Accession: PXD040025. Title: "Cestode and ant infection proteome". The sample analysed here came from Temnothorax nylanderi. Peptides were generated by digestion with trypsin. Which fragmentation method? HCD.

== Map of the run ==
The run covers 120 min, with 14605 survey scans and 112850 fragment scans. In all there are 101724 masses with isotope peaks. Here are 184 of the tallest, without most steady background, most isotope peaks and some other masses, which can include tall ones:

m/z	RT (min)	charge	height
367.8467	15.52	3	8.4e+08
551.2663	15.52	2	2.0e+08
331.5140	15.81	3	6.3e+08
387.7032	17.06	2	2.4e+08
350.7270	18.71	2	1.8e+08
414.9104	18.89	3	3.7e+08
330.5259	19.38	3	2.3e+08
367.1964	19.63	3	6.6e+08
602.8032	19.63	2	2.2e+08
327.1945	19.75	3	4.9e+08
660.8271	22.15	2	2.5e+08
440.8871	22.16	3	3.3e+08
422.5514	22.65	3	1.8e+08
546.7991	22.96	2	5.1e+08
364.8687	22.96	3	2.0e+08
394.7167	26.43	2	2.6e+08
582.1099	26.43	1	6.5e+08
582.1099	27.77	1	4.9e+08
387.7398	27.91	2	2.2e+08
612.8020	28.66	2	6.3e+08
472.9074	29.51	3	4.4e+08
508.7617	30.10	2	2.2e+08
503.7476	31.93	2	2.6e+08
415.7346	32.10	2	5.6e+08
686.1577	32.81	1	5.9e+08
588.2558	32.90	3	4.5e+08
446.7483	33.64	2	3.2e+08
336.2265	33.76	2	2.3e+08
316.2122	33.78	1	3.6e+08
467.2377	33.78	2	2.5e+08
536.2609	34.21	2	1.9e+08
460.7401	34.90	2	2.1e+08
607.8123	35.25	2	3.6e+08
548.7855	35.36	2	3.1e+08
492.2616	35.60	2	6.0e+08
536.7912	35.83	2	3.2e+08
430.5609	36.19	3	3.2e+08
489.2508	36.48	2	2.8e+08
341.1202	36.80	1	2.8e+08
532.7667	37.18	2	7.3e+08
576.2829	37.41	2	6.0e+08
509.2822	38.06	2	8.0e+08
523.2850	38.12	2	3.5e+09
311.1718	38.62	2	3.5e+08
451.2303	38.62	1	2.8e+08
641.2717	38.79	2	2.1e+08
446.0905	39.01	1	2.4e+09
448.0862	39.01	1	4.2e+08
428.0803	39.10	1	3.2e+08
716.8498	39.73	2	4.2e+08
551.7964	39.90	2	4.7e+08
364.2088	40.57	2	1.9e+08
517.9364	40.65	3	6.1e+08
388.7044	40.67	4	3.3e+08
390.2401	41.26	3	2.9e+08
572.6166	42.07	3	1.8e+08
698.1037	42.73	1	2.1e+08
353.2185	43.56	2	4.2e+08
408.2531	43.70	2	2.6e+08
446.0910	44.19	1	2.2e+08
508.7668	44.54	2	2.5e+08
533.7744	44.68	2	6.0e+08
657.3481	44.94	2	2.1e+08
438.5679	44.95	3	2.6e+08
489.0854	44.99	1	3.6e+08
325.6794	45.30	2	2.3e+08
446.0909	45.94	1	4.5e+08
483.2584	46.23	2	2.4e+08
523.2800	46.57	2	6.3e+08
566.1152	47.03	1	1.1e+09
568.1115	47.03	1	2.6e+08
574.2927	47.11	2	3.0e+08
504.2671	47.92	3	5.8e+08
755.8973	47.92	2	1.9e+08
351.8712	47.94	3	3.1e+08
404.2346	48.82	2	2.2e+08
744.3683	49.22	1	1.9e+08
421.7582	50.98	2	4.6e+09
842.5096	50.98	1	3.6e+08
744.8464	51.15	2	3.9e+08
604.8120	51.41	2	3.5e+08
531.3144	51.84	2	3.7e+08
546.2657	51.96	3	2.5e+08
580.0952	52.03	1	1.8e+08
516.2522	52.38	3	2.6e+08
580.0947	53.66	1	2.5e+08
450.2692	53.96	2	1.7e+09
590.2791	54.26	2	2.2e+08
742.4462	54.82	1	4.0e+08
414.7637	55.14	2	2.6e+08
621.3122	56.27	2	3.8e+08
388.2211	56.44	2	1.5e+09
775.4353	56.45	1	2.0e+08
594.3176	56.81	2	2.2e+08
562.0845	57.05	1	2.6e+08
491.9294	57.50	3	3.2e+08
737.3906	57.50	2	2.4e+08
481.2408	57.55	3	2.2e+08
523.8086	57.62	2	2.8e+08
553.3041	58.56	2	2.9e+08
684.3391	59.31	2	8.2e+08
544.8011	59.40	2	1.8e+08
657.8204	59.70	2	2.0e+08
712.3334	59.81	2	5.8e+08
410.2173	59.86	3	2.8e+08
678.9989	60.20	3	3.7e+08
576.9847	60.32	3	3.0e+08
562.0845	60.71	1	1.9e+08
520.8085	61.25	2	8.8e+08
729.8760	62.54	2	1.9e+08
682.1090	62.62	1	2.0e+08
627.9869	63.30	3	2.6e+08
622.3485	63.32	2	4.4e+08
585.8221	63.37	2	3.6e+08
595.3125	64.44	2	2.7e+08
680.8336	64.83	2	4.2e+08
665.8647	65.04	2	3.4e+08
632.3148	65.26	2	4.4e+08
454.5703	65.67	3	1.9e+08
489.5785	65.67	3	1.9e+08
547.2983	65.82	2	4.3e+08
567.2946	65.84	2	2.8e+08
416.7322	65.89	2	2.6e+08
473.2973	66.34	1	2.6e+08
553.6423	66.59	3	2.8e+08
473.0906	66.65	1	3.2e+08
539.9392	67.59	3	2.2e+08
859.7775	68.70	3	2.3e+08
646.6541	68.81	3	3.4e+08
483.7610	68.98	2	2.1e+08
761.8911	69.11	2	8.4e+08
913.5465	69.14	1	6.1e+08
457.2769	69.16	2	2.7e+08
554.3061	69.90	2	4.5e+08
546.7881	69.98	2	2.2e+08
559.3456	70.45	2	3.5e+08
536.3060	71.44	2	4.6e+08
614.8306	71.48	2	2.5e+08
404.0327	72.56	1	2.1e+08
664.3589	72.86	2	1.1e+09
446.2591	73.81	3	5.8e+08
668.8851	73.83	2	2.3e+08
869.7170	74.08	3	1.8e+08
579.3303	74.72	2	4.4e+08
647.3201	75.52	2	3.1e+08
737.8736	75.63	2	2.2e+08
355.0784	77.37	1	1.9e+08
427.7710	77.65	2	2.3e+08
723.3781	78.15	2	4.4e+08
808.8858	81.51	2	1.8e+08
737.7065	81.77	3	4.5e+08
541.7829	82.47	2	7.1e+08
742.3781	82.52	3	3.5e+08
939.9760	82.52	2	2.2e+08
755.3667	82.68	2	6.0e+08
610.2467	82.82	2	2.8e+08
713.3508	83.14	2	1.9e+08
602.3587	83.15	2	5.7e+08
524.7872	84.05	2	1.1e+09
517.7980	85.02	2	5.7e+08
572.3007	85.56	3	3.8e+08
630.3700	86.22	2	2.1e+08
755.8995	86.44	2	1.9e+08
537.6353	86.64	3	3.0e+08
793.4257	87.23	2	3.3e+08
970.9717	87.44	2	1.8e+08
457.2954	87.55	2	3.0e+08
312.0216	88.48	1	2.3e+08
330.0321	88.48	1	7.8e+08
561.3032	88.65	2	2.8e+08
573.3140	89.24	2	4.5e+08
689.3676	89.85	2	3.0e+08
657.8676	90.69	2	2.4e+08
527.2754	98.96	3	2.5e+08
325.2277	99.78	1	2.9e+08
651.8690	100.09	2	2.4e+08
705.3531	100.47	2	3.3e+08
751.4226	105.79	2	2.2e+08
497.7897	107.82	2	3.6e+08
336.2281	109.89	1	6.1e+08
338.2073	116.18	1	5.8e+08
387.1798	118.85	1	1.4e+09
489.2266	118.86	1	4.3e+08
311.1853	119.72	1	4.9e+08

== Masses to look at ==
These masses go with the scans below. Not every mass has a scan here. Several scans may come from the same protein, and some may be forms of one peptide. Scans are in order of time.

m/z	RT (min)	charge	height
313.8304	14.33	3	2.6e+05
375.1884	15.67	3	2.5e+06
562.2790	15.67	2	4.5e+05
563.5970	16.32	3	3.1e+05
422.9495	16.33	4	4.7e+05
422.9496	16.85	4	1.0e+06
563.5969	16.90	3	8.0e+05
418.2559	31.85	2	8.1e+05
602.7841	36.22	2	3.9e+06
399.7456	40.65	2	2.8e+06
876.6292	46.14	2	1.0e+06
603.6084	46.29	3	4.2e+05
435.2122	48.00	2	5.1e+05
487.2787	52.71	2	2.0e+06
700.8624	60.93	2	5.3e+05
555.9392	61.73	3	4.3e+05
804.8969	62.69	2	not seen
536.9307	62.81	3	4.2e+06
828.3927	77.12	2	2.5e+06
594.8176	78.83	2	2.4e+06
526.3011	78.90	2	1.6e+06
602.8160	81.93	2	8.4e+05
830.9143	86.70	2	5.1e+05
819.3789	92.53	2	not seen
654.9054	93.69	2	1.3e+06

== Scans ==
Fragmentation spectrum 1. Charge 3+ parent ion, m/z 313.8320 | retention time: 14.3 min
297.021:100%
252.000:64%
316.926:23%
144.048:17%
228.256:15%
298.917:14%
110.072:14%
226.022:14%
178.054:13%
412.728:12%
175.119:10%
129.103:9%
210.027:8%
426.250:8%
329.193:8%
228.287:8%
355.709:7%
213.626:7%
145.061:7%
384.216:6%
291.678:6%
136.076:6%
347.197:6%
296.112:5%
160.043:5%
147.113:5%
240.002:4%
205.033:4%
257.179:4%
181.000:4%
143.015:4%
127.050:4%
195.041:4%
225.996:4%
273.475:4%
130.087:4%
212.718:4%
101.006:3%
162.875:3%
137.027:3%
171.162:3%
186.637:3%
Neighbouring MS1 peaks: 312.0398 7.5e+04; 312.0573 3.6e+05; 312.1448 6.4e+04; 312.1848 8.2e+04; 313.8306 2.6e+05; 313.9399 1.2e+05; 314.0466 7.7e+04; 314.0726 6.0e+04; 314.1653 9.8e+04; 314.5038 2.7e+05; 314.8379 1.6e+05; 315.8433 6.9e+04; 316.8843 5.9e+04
Annotation: 412.73 -> y8++ | 175.12 -> y1+ | 426.25 -> y4+ | 329.19 -> y3+ | 355.71 -> y6++ | 213.63 -> y4++ | 145.06 -> a2+ | 384.22 -> y7++ | 291.68 -> y5++ | 347.20 -> y6-NH3++
First choice: DGGQRPPGR
Match confidence: 99%
Protein: Endocuticle structural glycoprotein SgAbd-2 (DBV15_03061, A0A4S2KIJ8, Temnothorax longispinosus)

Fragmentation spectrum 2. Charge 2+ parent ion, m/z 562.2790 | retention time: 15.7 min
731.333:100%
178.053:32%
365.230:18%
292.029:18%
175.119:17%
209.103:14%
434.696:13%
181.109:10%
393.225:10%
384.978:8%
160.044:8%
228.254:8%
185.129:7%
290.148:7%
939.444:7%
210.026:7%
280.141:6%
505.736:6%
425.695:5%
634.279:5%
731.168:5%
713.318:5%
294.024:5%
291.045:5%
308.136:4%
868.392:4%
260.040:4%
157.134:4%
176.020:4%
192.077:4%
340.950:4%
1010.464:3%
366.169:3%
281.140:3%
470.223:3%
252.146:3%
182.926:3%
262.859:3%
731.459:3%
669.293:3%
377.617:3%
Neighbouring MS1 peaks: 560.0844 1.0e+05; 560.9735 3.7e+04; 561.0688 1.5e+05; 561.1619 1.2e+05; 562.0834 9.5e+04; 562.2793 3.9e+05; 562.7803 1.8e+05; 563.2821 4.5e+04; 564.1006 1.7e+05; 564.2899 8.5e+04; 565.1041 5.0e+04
Annotation: 731.33 -> y6+ | 365.23 -> a4+ | 175.12 -> y1+ | 209.10 -> int AH | 434.70 -> y7++ | 181.11 -> int AH-CO | 393.23 -> b4+ | 185.13 -> b2+ | 290.15 -> y2+ | 280.14 -> int AAH | 505.74 -> y9++ | 425.70 -> y7-H2O++ | 634.28 -> y5+ | 713.32 -> y6-H2O+ | 868.39 -> y7+ | 157.13 -> a2+ | 1010.46 -> y9+ | 366.17 -> y6++ | 470.22 -> y8++
First choice: IAAHPSQEDR
Match confidence: 99%
Protein: Endocuticle structural glycoprotein SgAbd-2 (DBV15_03061, A0A4S2KIJ8, Temnothorax longispinosus)

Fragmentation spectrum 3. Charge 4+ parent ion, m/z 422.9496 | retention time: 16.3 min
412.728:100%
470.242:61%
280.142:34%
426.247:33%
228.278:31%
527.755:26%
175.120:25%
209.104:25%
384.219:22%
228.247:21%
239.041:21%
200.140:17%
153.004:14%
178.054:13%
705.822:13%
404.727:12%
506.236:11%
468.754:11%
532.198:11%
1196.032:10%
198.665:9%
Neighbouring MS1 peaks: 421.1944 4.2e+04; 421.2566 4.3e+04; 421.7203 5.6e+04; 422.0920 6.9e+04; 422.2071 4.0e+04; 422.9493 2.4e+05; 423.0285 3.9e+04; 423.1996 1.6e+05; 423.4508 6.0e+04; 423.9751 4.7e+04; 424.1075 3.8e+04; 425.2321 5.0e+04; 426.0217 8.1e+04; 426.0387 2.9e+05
Against scan 1, this peptide measures about 749.30 Da heavier. The peaks in common include that scan's y1+, y4+, y7++ and y8++.
Annotation: 412.73 -> y8++ | 470.24 -> y9++ | 280.14 -> b3+ | 426.25 -> y4+ | 527.76 -> y10++ | 175.12 -> y1+ | 209.10 -> int AH | 384.22 -> y7++ | 506.24 -> b5+
First choice: AAHPEEDDGGQRPPGR
Match confidence: 99%
Protein: Endocuticle structural glycoprotein SgAbd-2 (DBV15_03061, A0A4S2KIJ8, Temnothorax longispinosus)

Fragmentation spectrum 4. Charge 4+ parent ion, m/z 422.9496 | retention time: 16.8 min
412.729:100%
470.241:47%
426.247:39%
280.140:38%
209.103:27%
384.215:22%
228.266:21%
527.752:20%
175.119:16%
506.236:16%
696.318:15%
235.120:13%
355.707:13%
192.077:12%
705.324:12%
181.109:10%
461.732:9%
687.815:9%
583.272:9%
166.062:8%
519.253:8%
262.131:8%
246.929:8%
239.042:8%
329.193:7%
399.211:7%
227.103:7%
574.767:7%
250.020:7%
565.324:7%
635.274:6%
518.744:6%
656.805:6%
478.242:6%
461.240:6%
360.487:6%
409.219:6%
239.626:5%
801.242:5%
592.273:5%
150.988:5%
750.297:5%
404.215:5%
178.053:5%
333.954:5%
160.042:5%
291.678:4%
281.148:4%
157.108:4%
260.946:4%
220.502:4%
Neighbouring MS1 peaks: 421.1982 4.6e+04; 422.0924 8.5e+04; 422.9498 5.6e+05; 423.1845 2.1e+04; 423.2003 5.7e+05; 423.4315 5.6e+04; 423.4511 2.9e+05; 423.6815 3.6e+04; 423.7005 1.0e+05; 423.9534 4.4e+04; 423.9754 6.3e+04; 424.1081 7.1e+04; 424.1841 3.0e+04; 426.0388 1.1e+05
Same precursor as scan 3. Recurring here: that scan's b3+, b5+, y1+, y4+, y7++, y8++, y9++ and y10++.
Annotation: 412.73 -> y8++ | 470.24 -> y9++ | 426.25 -> y4+ | 280.14 -> b3+ | 209.10 -> int AH | 384.22 -> y7++ | 527.75 -> y10++ | 175.12 -> y1+ | 506.24 -> b5+ | 696.32 -> y13-H2O++ | 235.12 -> int HP | 355.71 -> y6++ | 705.32 -> y13++ | 181.11 -> int AH-CO | 461.73 -> y9-NH3++ | 583.27 -> y11-H2O++ | 262.13 -> b3-H2O+ | 329.19 -> y3+ | 399.21 -> int GGQR | 227.10 -> int PE | 565.32 -> y5-NH3+ | 635.27 -> b6+ | 518.74 -> y10-H2O++ | 656.81 -> y12++ | 478.24 -> a5+ | 461.24 -> y9-H2O++ | 409.22 -> y4-NH3+ | 592.27 -> y11++ | 750.30 -> b7+ | 404.22 -> y8-NH3++ | 291.68 -> y5++ | 157.11 -> y1-H2O+
First choice: AAHPEEDDGGQRPPGR
Match confidence: 98%
Protein: Endocuticle structural glycoprotein SgAbd-2 (DBV15_03061, A0A4S2KIJ8, Temnothorax longispinosus)

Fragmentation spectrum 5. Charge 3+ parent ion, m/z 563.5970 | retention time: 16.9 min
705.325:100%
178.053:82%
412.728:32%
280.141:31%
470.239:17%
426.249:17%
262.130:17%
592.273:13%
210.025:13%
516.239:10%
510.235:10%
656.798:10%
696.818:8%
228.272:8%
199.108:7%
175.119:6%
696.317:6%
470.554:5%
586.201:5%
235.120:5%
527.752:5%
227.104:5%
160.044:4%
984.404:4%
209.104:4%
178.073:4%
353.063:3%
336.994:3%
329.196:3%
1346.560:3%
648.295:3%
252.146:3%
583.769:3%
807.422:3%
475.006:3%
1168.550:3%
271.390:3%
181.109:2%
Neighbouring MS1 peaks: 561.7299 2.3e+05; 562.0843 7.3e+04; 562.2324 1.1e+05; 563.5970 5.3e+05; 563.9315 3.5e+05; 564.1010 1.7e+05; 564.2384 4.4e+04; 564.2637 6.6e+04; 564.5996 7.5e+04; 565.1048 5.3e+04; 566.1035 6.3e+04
The same neutral mass as scan 3, at another charge. Shared peaks include that scan's b3+, y1+, y4+, y8++, y9++ and y10++.
Annotation: 705.33 -> y13++ | 412.73 -> y8++ | 280.14 -> b3+ | 470.24 -> y9++ | 426.25 -> y4+ | 262.13 -> b3-H2O+ | 592.27 -> y11++ | 516.24 -> y14+++ | 656.80 -> y12++ | 696.82 -> y13-NH3++ | 199.11 -> int PE-CO | 175.12 -> y1+ | 696.32 -> y13-H2O++ | 470.55 -> y13+++ | 586.20 -> int PEEDD | 235.12 -> int HP | 527.75 -> y10++ | 227.10 -> int PE | 209.10 -> int AH | 329.20 -> y3+ | 648.30 -> y12-NH3++ | 252.15 -> a3+ | 583.77 -> y11-NH3++ | 807.42 -> y8-NH3+ | 181.11 -> int AH-CO
First choice: AAHPEEDDGGQRPPGR
Match confidence: 99%
Protein: Endocuticle structural glycoprotein SgAbd-2 (DBV15_03061, A0A4S2KIJ8, Temnothorax longispinosus)

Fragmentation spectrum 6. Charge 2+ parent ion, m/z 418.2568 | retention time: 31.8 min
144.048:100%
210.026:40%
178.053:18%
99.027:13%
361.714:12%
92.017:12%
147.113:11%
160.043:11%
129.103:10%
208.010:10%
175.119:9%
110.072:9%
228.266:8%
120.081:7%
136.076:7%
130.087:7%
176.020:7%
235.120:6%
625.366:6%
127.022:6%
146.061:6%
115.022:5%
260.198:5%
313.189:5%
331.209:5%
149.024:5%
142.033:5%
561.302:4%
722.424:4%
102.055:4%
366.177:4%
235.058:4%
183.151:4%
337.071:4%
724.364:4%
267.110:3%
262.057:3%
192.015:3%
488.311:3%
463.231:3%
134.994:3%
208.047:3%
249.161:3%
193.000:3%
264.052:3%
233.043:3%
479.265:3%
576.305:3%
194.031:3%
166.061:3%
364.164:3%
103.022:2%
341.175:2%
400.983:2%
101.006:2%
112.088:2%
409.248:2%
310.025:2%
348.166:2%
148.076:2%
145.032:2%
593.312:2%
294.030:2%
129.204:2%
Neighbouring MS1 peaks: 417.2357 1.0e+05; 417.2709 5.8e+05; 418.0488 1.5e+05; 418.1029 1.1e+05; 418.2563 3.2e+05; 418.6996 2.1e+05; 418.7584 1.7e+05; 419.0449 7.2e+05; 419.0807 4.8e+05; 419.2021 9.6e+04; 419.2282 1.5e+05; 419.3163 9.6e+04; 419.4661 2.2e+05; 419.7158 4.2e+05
Annotation: 361.71 -> y6++ | 147.11 -> y1+ | 129.10 -> y1-H2O+ | 110.07 -> imm. H | 130.09 -> y1-NH3+ | 625.37 -> y5+ | 260.20 -> y2+ | 313.19 -> y5++ | 722.42 -> y6+ | 102.06 -> imm. E | 183.15 -> a2+ | 488.31 -> y4+ | 576.31 -> b5+ | 409.25 -> precursor-H2O++
First choice: LPHEVLK
Match confidence: 98%
Protein: phosphoserine transaminase (LOC112462229, A0A6J1QSS8, Temnothorax curvispinosus)

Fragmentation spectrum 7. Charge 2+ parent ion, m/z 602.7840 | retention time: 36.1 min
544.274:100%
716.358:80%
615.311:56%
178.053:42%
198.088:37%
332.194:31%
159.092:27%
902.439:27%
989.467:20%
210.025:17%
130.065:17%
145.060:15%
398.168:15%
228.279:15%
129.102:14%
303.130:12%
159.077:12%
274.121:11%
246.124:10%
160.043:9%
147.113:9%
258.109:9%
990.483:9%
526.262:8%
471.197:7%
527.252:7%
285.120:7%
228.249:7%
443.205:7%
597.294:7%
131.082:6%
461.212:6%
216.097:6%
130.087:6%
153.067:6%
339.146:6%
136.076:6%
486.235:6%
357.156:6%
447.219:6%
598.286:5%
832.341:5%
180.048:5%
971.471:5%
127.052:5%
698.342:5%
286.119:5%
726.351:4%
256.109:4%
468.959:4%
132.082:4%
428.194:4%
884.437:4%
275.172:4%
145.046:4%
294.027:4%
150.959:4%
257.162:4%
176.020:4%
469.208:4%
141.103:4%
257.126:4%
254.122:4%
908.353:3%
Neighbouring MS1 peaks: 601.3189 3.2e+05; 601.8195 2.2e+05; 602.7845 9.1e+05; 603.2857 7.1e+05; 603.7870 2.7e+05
Annotation: 544.27 -> y5+ | 716.36 -> y7+ | 615.31 -> y6+ | 198.09 -> b3-H2O+ | 332.19 -> y3+ | 159.09 -> imm. W | 902.44 -> y8+ | 989.47 -> y9+ | 145.06 -> b2+ | 398.17 -> int PDGQ | 129.10 -> y1-H2O+ | 303.13 -> b4+ | 159.08 -> int SA | 274.12 -> int SW | 246.12 -> int SW-CO | 147.11 -> y1+ | 526.26 -> y5-H2O+ | 471.20 -> b5-H2O+ | 527.25 -> y5-NH3+ | 285.12 -> b4-H2O+ | 443.21 -> y8-NH3++ | 597.29 -> y6-H2O+ | 131.08 -> int SA-CO | 216.10 -> b3+ | 130.09 -> y1-NH3+ | 486.24 -> y9-H2O++ | 447.22 -> y4+ | 598.29 -> y6-NH3+ | 127.05 -> b2-H2O+ | 698.34 -> y7-H2O+ | 256.11 -> int SW-H2O | 275.17 -> y2+ | 257.16 -> y2-H2O+
First choice: GSASWTAPDGQK
Match confidence: 99%
Protein: Endocuticle structural glycoprotein SgAbd-2 (DBV15_03061, A0A4S2KIJ8, Temnothorax longispinosus)

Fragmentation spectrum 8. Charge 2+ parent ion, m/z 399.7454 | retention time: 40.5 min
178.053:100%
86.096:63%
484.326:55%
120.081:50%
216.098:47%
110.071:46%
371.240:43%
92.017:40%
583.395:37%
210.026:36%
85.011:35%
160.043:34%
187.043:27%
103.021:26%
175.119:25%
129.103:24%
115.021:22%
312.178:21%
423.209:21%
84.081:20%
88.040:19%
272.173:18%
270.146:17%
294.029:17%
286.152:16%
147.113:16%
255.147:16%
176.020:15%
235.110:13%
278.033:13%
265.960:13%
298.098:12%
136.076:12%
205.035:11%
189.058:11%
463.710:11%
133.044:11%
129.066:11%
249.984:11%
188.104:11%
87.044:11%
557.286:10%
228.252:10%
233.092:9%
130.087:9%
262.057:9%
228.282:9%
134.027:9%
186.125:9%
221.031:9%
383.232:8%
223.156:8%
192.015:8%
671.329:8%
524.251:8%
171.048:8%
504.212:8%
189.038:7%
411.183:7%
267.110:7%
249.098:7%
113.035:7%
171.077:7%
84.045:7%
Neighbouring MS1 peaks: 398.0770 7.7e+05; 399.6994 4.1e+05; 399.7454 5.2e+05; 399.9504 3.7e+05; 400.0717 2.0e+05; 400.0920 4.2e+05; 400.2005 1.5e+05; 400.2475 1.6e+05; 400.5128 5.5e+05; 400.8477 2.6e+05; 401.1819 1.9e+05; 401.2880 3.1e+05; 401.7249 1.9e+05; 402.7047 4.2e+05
Annotation: 86.10 -> imm. L/I | 484.33 -> y4+ | 216.10 -> b2+ | 371.24 -> y3+ | 583.40 -> y5+ | 175.12 -> y1+ | 272.17 -> y2+ | 255.15 -> y2-NH3+ | 188.10 -> a2+
First choice: TNVIVPR
Match confidence: 99%
Protein: Uncharacterized protein LOC112463205 (LOC112463205, A0A6J1QRS4, Temnothorax curvispinosus)

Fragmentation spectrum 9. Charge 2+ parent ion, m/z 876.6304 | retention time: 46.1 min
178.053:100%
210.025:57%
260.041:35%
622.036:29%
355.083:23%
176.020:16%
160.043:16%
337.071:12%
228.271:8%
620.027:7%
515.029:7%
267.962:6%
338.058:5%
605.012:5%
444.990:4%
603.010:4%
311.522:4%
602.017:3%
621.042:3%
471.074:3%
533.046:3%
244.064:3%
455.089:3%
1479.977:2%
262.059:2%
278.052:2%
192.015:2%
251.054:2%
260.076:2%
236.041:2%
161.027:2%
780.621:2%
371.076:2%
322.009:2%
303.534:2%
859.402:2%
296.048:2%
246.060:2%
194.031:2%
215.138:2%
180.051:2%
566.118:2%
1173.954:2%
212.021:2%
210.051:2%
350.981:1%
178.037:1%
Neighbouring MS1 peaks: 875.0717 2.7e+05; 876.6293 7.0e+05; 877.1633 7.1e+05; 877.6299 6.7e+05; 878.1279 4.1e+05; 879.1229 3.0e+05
Annotation: none
First choice: none found

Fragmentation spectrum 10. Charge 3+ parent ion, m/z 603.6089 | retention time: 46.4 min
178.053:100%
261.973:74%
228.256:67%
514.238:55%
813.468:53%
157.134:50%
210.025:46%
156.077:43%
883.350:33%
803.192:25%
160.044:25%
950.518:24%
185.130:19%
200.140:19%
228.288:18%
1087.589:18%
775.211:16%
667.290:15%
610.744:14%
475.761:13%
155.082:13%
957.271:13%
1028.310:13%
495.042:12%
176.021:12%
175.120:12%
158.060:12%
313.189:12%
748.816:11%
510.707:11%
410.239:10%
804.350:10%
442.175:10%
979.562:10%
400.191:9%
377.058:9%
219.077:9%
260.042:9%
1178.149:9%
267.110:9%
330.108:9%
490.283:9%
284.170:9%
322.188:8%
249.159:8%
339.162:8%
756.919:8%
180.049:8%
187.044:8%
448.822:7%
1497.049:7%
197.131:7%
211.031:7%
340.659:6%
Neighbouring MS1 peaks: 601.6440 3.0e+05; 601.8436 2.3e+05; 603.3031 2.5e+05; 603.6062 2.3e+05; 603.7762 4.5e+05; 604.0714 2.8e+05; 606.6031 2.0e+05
Annotation: 157.13 -> a2+ | 156.08 -> y1+ | 883.35 -> y7+ | 185.13 -> b2+ | 667.29 -> y11++ | 610.74 -> y10++ | 313.19 -> b3+ | 748.82 -> y12++ | 510.71 -> y8++ | 804.35 -> y13-NH3++ | 442.18 -> y7++ | 267.11 -> y2-H2O+
First choice: ALQYIAEHPEENEEH
Match confidence: 99%
Protein: Endocuticle structural glycoprotein SgAbd-2 (DBV15_03061, A0A4S2KIJ8, Temnothorax longispinosus)

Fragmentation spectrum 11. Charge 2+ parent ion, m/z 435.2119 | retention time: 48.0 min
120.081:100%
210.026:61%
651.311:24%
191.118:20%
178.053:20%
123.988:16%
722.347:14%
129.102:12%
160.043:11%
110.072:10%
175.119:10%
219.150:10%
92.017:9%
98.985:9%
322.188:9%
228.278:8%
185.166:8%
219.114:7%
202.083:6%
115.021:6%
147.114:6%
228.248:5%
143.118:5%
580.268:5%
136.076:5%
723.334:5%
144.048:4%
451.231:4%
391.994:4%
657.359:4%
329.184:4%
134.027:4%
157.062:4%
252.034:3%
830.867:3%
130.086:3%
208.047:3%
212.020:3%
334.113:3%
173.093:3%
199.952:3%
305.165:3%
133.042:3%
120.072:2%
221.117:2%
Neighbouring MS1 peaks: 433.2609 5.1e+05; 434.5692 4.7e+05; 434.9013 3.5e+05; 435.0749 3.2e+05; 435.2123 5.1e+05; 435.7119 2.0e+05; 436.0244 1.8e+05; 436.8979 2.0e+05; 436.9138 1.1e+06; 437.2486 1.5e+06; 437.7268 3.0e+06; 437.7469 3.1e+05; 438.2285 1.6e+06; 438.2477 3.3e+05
Annotation: 120.08 -> imm. F | 651.31 -> y5+ | 191.12 -> a2+ | 722.35 -> y6+ | 175.12 -> y1+ | 322.19 -> y2+ | 219.11 -> b2+ | 580.27 -> y4+ | 451.23 -> y3+ | 305.17 -> y2-NH3+
First choice: FAAEEFR
Match confidence: 99%
Protein: Ubiquitin-fold modifier 1 (DBV15_04199, A0A4V3SA12, Temnothorax longispinosus)

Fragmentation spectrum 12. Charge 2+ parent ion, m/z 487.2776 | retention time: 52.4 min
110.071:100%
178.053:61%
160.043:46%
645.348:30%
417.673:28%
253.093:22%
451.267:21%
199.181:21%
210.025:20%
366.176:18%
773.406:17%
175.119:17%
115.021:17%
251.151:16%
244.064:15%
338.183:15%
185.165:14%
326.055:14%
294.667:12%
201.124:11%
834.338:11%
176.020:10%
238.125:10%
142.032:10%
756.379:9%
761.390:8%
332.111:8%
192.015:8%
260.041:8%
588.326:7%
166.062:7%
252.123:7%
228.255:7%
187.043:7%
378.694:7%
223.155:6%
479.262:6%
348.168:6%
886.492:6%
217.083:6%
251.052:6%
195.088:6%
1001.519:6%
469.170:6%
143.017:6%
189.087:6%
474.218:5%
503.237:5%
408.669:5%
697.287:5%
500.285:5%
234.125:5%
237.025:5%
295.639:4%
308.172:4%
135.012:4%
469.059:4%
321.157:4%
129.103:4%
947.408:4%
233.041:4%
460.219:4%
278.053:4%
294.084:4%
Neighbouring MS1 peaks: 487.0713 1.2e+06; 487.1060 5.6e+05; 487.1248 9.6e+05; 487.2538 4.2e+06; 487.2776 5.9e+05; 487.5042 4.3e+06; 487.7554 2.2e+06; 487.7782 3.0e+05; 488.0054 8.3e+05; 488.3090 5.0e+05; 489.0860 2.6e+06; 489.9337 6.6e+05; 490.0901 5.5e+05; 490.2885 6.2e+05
Annotation: 185.17 -> a2+ | 201.12 -> y2-NH3+ | 761.39 -> y8+ | 500.29 -> y6+ | 129.10 -> y1-H2O+
First choice: VINFGAGPAK
Match confidence: 50%
Protein: phosphoserine transaminase (LOC112462229, A0A6J1QSS8, Temnothorax curvispinosus), if the peptide is right

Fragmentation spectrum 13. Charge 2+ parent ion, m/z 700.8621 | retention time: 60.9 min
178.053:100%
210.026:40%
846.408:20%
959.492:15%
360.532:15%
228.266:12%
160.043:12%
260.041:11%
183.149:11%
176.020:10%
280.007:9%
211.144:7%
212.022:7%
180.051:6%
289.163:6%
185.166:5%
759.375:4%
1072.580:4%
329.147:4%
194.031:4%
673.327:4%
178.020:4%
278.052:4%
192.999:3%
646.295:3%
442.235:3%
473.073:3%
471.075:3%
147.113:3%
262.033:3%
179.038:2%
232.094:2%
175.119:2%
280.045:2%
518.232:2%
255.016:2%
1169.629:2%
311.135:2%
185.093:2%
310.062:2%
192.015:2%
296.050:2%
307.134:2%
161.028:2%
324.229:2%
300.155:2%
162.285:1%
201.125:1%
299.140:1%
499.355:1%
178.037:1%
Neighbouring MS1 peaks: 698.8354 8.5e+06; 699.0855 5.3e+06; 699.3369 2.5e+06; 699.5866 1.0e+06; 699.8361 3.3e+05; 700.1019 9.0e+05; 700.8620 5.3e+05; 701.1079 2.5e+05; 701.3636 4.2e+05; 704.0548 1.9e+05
Annotation: 846.41 -> y7+ | 959.49 -> y8+ | 289.16 -> y2+ | 759.38 -> y6+ | 1072.58 -> y9+ | 329.15 -> b4+ | 646.30 -> y5+ | 442.24 -> b5+ | 232.09 -> b3+ | 175.12 -> y1+ | 518.23 -> y4+ | 1169.63 -> y10+ | 311.14 -> b4-H2O+
First choice: SGSPIISLQNDNR
Match confidence: 99%
Protein: Late endosomal/lysosomal adaptor and MAPK and MTOR activator 5 (LOC112460849, A0A6J1QGK6, Temnothorax curvispinosus)

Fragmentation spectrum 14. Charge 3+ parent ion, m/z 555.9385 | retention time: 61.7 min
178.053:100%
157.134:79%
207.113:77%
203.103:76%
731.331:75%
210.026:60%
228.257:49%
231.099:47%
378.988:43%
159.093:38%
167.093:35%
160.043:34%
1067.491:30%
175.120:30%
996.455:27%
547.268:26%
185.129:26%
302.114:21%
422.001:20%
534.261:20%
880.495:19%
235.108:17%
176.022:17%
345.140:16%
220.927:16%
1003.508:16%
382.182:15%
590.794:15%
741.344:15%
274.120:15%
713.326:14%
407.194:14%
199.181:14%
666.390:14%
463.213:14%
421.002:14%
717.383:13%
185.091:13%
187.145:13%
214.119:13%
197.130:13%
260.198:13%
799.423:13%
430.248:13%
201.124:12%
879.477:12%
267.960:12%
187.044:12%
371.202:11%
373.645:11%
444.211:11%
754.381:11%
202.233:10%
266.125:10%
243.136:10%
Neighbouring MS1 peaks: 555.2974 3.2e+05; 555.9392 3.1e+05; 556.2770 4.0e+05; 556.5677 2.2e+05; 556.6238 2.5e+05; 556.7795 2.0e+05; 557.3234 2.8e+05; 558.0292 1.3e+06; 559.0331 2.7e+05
Against scan 2, the neutral mass is about 542.25 Da heavier. Recurring here: that scan's y1+ and y6+. Moved by the same mass, divided by the ion's charge: scan 2's y8++ to 741.34 (y12++ here).
Annotation: 157.13 -> a2+ | 731.33 -> y6+ | 159.09 -> imm. W | 1067.49 -> y9+ | 175.12 -> y1+ | 996.46 -> y8+ | 185.13 -> b2+ | 345.14 -> int SQE | 590.79 -> y10++ | 741.34 -> y12++ | 713.33 -> y6-H2O+ | 463.21 -> y7++
First choice: ALDWIAAH[Carbamidomethyl]PSQEDR
Match confidence: 75%
Protein: Endocuticle structural glycoprotein SgAbd-2 (DBV15_03061, A0A4S2KIJ8, Temnothorax longispinosus), if the peptide is right

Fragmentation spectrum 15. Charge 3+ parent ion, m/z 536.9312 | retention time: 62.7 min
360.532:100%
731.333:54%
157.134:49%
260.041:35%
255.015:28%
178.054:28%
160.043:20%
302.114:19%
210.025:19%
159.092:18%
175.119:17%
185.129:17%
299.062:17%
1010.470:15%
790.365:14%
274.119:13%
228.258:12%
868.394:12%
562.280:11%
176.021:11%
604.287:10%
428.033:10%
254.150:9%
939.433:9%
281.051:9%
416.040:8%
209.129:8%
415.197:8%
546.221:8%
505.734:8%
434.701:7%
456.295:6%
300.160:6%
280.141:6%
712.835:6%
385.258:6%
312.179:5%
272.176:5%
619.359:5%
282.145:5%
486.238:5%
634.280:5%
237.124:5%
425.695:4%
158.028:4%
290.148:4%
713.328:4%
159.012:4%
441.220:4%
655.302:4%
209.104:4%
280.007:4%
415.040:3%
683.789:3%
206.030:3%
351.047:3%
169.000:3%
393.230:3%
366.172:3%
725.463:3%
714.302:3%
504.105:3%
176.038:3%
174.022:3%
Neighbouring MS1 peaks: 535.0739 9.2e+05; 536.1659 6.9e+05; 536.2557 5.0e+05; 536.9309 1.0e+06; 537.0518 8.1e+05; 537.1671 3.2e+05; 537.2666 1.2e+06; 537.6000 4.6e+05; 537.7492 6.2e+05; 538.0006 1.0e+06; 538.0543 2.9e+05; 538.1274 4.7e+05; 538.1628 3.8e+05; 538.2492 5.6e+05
Compared with scan 2, this peptide measures about 485.23 Da heavier. The peaks in common include scan 2's y2+, y5+, y6+, y6++, y7+, y7++, y9+ and y9++. Shifted by that mass, divided by the ion's charge: that scan's y8++ to 712.84 (y12++ here).
Annotation: 731.33 -> y6+ | 157.13 -> a2+ | 159.09 -> imm. W | 175.12 -> y1+ | 185.13 -> b2+ | 1010.47 -> y9+ | 868.39 -> y7+ | 562.28 -> y10++ | 939.43 -> y8+ | 415.20 -> int LDW | 505.73 -> y9++ | 434.70 -> y7++ | 300.16 -> b3+ | 280.14 -> int AAH | 712.84 -> y12++ | 282.15 -> b3-H2O+ | 486.24 -> b4+ | 634.28 -> y5+ | 425.70 -> y7-H2O++ | 290.15 -> y2+ | 713.33 -> y6-H2O+ | 366.17 -> y6++ | 714.30 -> y6-NH3+
First choice: ALDWIAAHPSQEDR
Match confidence: 99%
Protein: Endocuticle structural glycoprotein SgAbd-2 (DBV15_03061, A0A4S2KIJ8, Temnothorax longispinosus)

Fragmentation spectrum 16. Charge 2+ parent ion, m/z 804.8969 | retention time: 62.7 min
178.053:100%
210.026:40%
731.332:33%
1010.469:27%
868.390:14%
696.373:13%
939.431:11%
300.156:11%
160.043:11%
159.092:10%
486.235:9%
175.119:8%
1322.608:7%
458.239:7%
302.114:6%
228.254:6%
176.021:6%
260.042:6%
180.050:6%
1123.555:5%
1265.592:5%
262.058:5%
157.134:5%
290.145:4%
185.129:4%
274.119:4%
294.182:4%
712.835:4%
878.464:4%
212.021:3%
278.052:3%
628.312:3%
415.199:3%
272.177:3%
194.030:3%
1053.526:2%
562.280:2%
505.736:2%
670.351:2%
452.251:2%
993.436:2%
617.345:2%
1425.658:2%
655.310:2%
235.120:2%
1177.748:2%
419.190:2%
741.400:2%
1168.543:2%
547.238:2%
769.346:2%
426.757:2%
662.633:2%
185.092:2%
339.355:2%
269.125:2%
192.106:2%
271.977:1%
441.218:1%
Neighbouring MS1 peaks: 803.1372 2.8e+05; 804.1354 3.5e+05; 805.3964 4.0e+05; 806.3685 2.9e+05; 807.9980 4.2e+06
Same neutral mass as scan 15, in a different charge state and at about the same time. Recurring here: scan 15's y2+, y6+, y7+, y8+, y9+, y9++, y10++ and y12++.
Annotation: 731.33 -> y6+ | 1010.47 -> y9+ | 868.39 -> y7+ | 939.43 -> y8+ | 300.16 -> b3+ | 159.09 -> imm. W | 486.24 -> b4+ | 175.12 -> y1+ | 458.24 -> a4+ | 1123.56 -> y10+ | 157.13 -> a2+ | 290.15 -> y2+ | 185.13 -> b2+ | 712.84 -> y12++ | 878.46 -> b8+ | 415.20 -> int LDW | 562.28 -> y10++ | 505.74 -> y9++ | 670.35 -> b6+ | 993.44 -> y9-NH3+ | 655.31 -> y11++ | 419.19 -> y3+ | 741.40 -> b7+
First choice: ALDWIAAHPSQEDR
Match confidence: 99%
Protein: Endocuticle structural glycoprotein SgAbd-2 (DBV15_03061, A0A4S2KIJ8, Temnothorax longispinosus)

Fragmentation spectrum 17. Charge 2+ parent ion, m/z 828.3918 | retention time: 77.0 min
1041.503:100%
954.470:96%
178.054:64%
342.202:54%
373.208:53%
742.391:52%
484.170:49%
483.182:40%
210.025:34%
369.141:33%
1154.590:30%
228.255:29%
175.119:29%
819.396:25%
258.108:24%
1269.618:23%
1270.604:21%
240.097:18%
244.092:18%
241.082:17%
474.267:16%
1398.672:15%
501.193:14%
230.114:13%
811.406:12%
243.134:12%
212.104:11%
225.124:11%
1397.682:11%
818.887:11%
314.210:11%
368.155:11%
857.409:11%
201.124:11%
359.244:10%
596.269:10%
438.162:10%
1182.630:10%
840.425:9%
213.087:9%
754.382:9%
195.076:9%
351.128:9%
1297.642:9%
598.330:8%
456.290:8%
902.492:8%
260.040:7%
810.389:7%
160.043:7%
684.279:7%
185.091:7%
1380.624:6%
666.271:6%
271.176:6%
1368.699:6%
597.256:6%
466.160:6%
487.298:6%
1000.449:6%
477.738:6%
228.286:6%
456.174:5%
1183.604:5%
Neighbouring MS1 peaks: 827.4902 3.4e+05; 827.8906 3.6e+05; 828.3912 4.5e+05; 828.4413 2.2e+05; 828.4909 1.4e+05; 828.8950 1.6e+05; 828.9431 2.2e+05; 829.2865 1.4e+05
Annotation: 1041.50 -> y9+ | 954.47 -> y8+ | 742.39 -> y6+ | 484.17 -> b4-NH3+ | 483.18 -> b4-H2O+ | 369.14 -> b3-NH3+ | 1154.59 -> y10+ | 175.12 -> y1+ | 819.40 -> precursor-H2O++ M+1 | 258.11 -> b2+ | 1269.62 -> y11+ | 240.10 -> b2-H2O+ | 244.09 -> int QD | 241.08 -> b2-NH3+ | 501.19 -> b4+ | 230.11 -> a2+ | 1397.68 -> y12+ | 818.89 -> precursor-H2O++ | 368.16 -> b3-H2O+ | 857.41 -> y7+ | 201.12 -> int IS | 596.27 -> b5-H2O+ | 213.09 -> int PD | 598.33 -> y4+ | 684.28 -> b6-NH3+ | 185.09 -> int SP | 1380.62 -> y12-NH3+ | 271.18 -> y2-NH3+ | 597.26 -> b5-NH3+ | 477.74 -> y8++
First choice: QEQDISPDGSYFLR picked at isotope +1
Match confidence: 99%
Protein: Endocuticle structural glycoprotein SgAbd-2 (DBV15_03061, A0A4S2KIJ8, Temnothorax longispinosus)

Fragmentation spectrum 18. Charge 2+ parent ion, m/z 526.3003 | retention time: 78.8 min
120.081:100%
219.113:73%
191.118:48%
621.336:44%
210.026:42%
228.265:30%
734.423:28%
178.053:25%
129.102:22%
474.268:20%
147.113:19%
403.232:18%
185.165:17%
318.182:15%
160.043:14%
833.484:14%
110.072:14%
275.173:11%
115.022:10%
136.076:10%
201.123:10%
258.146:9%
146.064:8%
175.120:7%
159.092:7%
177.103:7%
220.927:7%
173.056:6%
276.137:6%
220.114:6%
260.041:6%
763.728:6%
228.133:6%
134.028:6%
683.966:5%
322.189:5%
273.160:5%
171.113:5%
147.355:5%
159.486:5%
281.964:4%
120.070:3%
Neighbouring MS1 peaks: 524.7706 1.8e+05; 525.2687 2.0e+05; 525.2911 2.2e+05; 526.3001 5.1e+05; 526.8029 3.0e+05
Annotation: 120.08 -> imm. F | 219.11 -> b2+ | 191.12 -> a2+ | 621.34 -> y6+ | 734.42 -> y7+ | 129.10 -> y1-H2O+ | 474.27 -> y5+ | 147.11 -> y1+ | 403.23 -> y4+ | 318.18 -> b3+ | 833.48 -> y8+ | 275.17 -> y2+ | 258.15 -> y2-NH3+ | 171.11 -> int AV
First choice: FAVIFAGAQK
Match confidence: 99%
Protein: phosphoserine transaminase (LOC112462229, A0A6J1QSS8, Temnothorax curvispinosus)

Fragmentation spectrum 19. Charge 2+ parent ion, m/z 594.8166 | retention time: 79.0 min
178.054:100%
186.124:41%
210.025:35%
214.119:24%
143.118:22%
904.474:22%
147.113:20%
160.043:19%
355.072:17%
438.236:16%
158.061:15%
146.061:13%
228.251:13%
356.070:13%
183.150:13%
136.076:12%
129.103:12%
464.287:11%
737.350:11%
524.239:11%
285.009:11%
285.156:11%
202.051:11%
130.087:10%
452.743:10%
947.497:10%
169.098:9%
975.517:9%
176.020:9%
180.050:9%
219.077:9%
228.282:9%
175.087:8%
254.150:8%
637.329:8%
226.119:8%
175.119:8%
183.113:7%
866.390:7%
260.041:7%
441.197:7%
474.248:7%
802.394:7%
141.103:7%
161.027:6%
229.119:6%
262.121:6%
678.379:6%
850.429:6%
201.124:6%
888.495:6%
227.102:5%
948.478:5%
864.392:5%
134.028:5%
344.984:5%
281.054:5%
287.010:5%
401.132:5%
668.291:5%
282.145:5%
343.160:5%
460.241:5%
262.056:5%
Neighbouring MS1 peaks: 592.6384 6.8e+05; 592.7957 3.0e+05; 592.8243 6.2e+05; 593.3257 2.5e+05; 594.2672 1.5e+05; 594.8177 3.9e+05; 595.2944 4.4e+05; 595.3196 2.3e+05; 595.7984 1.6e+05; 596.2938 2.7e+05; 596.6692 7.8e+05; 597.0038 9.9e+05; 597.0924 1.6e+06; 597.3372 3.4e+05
Annotation: 186.12 -> a2+ | 214.12 -> b2+ | 904.47 -> y8+ | 147.11 -> y1+ | 129.10 -> y1-H2O+ | 464.29 -> y4+ | 285.16 -> b3+ | 130.09 -> y1-NH3+ | 452.74 -> y8++ | 975.52 -> y9+ | 441.20 -> int PEVD | 678.38 -> y6+
First choice: NVAPEVDLGFK
Match confidence: 75%
Protein: Uncharacterized protein LOC112463205 (LOC112463205, A0A6J1QRS4, Temnothorax curvispinosus), if the peptide is right

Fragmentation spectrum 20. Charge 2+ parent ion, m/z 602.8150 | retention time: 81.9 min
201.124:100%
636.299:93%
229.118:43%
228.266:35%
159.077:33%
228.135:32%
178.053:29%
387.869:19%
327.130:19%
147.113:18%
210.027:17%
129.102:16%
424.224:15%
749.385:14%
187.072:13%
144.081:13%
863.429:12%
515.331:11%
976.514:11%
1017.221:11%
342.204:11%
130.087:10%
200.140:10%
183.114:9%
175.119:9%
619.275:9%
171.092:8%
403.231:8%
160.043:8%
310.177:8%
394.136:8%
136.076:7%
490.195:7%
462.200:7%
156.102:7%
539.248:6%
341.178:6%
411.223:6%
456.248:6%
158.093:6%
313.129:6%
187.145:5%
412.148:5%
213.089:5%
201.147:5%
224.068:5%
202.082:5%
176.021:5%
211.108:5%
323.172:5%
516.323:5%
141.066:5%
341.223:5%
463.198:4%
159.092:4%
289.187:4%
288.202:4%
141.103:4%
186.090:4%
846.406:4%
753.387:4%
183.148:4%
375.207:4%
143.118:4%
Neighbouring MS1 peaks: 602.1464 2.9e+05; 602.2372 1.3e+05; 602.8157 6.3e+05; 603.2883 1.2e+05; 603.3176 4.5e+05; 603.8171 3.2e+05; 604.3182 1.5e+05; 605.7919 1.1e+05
Annotation: 201.12 -> a2+ | 636.30 -> y5+ | 229.12 -> b2+ | 228.14 -> int LN | 327.13 -> int PDN | 147.11 -> y1+ | 129.10 -> y1-H2O+ | 424.22 -> y3+ | 749.39 -> y6+ | 863.43 -> y7+ | 976.51 -> y8+ | 342.20 -> b3+ | 130.09 -> y1-NH3+ | 200.14 -> int LN-CO | 619.28 -> y5-NH3+ | 310.18 -> y2+ | 136.08 -> imm. Y | 490.20 -> int PDNY | 539.25 -> y4+ | 456.25 -> b4+ | 213.09 -> int PD | 211.11 -> b2-H2O+ | 846.41 -> y7-NH3+
First choice: DILNIPDNYK
Match confidence: 99%
Protein: phosphoserine transaminase (LOC112462229, A0A6J1QSS8, Temnothorax curvispinosus)

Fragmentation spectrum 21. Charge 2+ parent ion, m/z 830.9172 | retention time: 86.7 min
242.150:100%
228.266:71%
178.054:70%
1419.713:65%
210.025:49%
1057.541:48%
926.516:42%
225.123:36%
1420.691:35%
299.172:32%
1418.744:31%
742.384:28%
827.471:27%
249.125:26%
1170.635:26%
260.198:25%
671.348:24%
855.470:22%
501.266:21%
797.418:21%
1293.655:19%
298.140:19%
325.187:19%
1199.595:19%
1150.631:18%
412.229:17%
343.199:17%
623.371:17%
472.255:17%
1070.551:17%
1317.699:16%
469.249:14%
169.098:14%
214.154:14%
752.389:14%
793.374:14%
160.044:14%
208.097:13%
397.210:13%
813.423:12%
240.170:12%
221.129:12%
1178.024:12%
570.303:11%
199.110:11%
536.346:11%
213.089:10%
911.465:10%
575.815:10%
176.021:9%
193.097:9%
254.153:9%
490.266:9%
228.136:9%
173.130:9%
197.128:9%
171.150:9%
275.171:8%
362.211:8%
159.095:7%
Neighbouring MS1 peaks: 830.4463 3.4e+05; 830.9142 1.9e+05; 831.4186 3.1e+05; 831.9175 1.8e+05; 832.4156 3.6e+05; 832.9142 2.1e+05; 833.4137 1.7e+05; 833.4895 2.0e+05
Annotation: 242.15 -> b2+ | 225.12 -> b2-NH3+ | 299.17 -> b3+ | 827.47 -> y7+ | 260.20 -> y2+ | 1199.60 -> y10+ | 623.37 -> y5+ | 1070.55 -> y9+ | 214.15 -> a2+ | 536.35 -> y4+
First choice: LQGYENEGFSYIIK
Match confidence: 98%
Protein: Uncharacterized protein LOC112463205 (LOC112463205, A0A6J1QRS4, Temnothorax curvispinosus)
Likely co-fragmented peptide: IQTFIMALATTGHQK (2+, m/z 830.45): 275.17 -> y2+ | 343.20 -> b3+ | 412.23 -> y3+ | 469.25 -> y4+ | 490.27 -> b4+ | 570.30 -> y5+ | 671.35 -> y6+ | 742.38 -> y7+ | 855.47 -> y8+ | 1057.54 -> y10+ | 1170.64 -> y11+ | 1317.70 -> y12+ | 1418.74 -> y13+

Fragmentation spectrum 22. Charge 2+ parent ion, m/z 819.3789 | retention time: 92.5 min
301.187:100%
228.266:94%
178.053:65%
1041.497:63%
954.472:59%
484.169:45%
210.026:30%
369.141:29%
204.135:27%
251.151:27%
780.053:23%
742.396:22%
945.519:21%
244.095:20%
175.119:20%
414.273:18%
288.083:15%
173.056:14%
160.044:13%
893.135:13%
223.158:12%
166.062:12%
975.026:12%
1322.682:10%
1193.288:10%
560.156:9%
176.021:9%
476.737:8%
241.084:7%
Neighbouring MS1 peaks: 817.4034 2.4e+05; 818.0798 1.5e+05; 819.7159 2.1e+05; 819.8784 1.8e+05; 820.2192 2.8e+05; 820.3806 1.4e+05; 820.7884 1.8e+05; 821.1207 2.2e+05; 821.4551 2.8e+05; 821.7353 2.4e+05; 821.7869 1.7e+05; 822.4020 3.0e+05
Annotation: 1041.50 -> y9+ | 954.47 -> y8+ | 484.17 -> b4+ | 369.14 -> b3+ | 742.40 -> y6+ | 175.12 -> y1+ | 241.08 -> b2+
First choice: [Gln->pyro-Glu]-QEQDISPDGSYFLR
Match confidence: 95%
Protein: Endocuticle structural glycoprotein SgAbd-2 (DBV15_03061, A0A4S2KIJ8, Temnothorax longispinosus)

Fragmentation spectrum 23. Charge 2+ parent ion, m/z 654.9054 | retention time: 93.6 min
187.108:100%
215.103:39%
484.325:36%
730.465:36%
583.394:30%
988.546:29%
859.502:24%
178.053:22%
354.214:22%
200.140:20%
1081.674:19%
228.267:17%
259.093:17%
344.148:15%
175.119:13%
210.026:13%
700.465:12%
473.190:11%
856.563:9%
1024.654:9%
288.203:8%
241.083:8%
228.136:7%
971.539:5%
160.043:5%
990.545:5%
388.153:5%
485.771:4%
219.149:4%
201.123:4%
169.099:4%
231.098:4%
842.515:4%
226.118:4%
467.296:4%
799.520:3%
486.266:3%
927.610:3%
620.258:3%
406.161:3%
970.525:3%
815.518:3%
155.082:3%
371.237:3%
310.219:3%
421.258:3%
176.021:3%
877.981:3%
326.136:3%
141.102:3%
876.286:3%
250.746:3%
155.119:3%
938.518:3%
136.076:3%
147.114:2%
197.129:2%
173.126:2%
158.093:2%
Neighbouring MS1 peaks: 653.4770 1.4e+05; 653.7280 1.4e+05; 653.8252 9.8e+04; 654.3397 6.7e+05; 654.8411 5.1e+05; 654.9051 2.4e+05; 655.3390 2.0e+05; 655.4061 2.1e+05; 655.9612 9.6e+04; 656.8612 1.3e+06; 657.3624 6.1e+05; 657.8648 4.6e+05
Annotation: 200.14 -> a2+ | 1081.67 -> y11+ | 175.12 -> y1+ | 856.56 -> y8+ | 1024.65 -> y10+ | 228.14 -> b2+ | 158.09 -> y1-NH3+
First choice: NIGPAGVTLVIVR
Match confidence: 98%
Protein: phosphoserine transaminase (LOC112462229, A0A6J1QSS8, Temnothorax curvispinosus)

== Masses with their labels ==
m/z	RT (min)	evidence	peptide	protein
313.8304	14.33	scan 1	DGGQRPPGR	Endocuticle structural glycoprotein SgAbd-2 (A0A4S2KIJ8)
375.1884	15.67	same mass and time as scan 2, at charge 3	IAAHPSQEDR	Endocuticle structural glycoprotein SgAbd-2 (A0A4S2KIJ8)
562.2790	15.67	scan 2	IAAHPSQEDR	Endocuticle structural glycoprotein SgAbd-2 (A0A4S2KIJ8)
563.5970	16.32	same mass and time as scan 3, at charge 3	AAHPEEDDGGQRPPGR	Endocuticle structural glycoprotein SgAbd-2 (A0A4S2KIJ8)
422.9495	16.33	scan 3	AAHPEEDDGGQRPPGR	Endocuticle structural glycoprotein SgAbd-2 (A0A4S2KIJ8)
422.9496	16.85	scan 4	AAHPEEDDGGQRPPGR	Endocuticle structural glycoprotein SgAbd-2 (A0A4S2KIJ8)
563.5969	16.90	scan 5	AAHPEEDDGGQRPPGR	Endocuticle structural glycoprotein SgAbd-2 (A0A4S2KIJ8)
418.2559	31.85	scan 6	LPHEVLK	phosphoserine transaminase (A0A6J1QSS8)
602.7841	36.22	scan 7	GSASWTAPDGQK	Endocuticle structural glycoprotein SgAbd-2 (A0A4S2KIJ8)
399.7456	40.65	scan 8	TNVIVPR	Uncharacterized protein LOC112463205 (A0A6J1QRS4)
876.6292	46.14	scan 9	not assigned	-
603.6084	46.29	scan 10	ALQYIAEHPEENEEH	Endocuticle structural glycoprotein SgAbd-2 (A0A4S2KIJ8)
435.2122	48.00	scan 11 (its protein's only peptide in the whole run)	FAAEEFR	Ubiquitin-fold modifier 1 (A0A4V3SA12) (rests on one peptide)
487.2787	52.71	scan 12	VINFGAGPAK (only a guess)	phosphoserine transaminase (A0A6J1QSS8), if the peptide is right
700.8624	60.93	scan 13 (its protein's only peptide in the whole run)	SGSPIISLQNDNR	Late endosomal/lysosomal adaptor and MAPK and MTOR activator 5 (A0A6J1QGK6) (rests on one peptide)
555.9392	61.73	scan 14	ALDWIAAH[Carbamidomethyl]PSQEDR (uncertain)	Endocuticle structural glycoprotein SgAbd-2 (A0A4S2KIJ8), if the peptide is right
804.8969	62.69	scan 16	ALDWIAAHPSQEDR	Endocuticle structural glycoprotein SgAbd-2 (A0A4S2KIJ8)
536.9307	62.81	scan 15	ALDWIAAHPSQEDR	Endocuticle structural glycoprotein SgAbd-2 (A0A4S2KIJ8)
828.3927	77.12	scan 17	QEQDISPDGSYFLR picked at isotope +1	Endocuticle structural glycoprotein SgAbd-2 (A0A4S2KIJ8)
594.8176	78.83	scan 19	NVAPEVDLGFK (uncertain)	Uncharacterized protein LOC112463205 (A0A6J1QRS4), if the peptide is right
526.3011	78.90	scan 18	FAVIFAGAQK	phosphoserine transaminase (A0A6J1QSS8)
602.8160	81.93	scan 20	DILNIPDNYK	phosphoserine transaminase (A0A6J1QSS8)
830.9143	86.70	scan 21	LQGYENEGFSYIIK	Uncharacterized protein LOC112463205 (A0A6J1QRS4)
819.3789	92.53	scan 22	[Gln->pyro-Glu]-QEQDISPDGSYFLR	Endocuticle structural glycoprotein SgAbd-2 (A0A4S2KIJ8)
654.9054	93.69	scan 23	NIGPAGVTLVIVR	phosphoserine transaminase (A0A6J1QSS8)

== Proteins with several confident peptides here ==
- Scans 1, 2, 3, 4, 5, 7, 10, 15, 16, 17 and 22: 7 peptides of Endocuticle structural glycoprotein SgAbd-2 (DBV15_03061, A0A4S2KIJ8, Temnothorax longispinosus). These scans cover residues 192-207, 312-325, 355-366, 401-414 and 529-543 of its 543 residues. Scan 14 may belong here too.
- Scans 6, 18, 20 and 23: 4 peptides of phosphoserine transaminase (LOC112462229, A0A6J1QSS8, Temnothorax curvispinosus). These scans cover residues 20-26, 65-74 and 190-212 of its 371 residues. Scan 12 may belong here too.
- Scans 8 and 21: 2 peptides of Uncharacterized protein LOC112463205 (LOC112463205, A0A6J1QRS4, Temnothorax curvispinosus). These scans cover residues 235-241 and 455-468 of its 483 residues. Scan 19 may belong here too.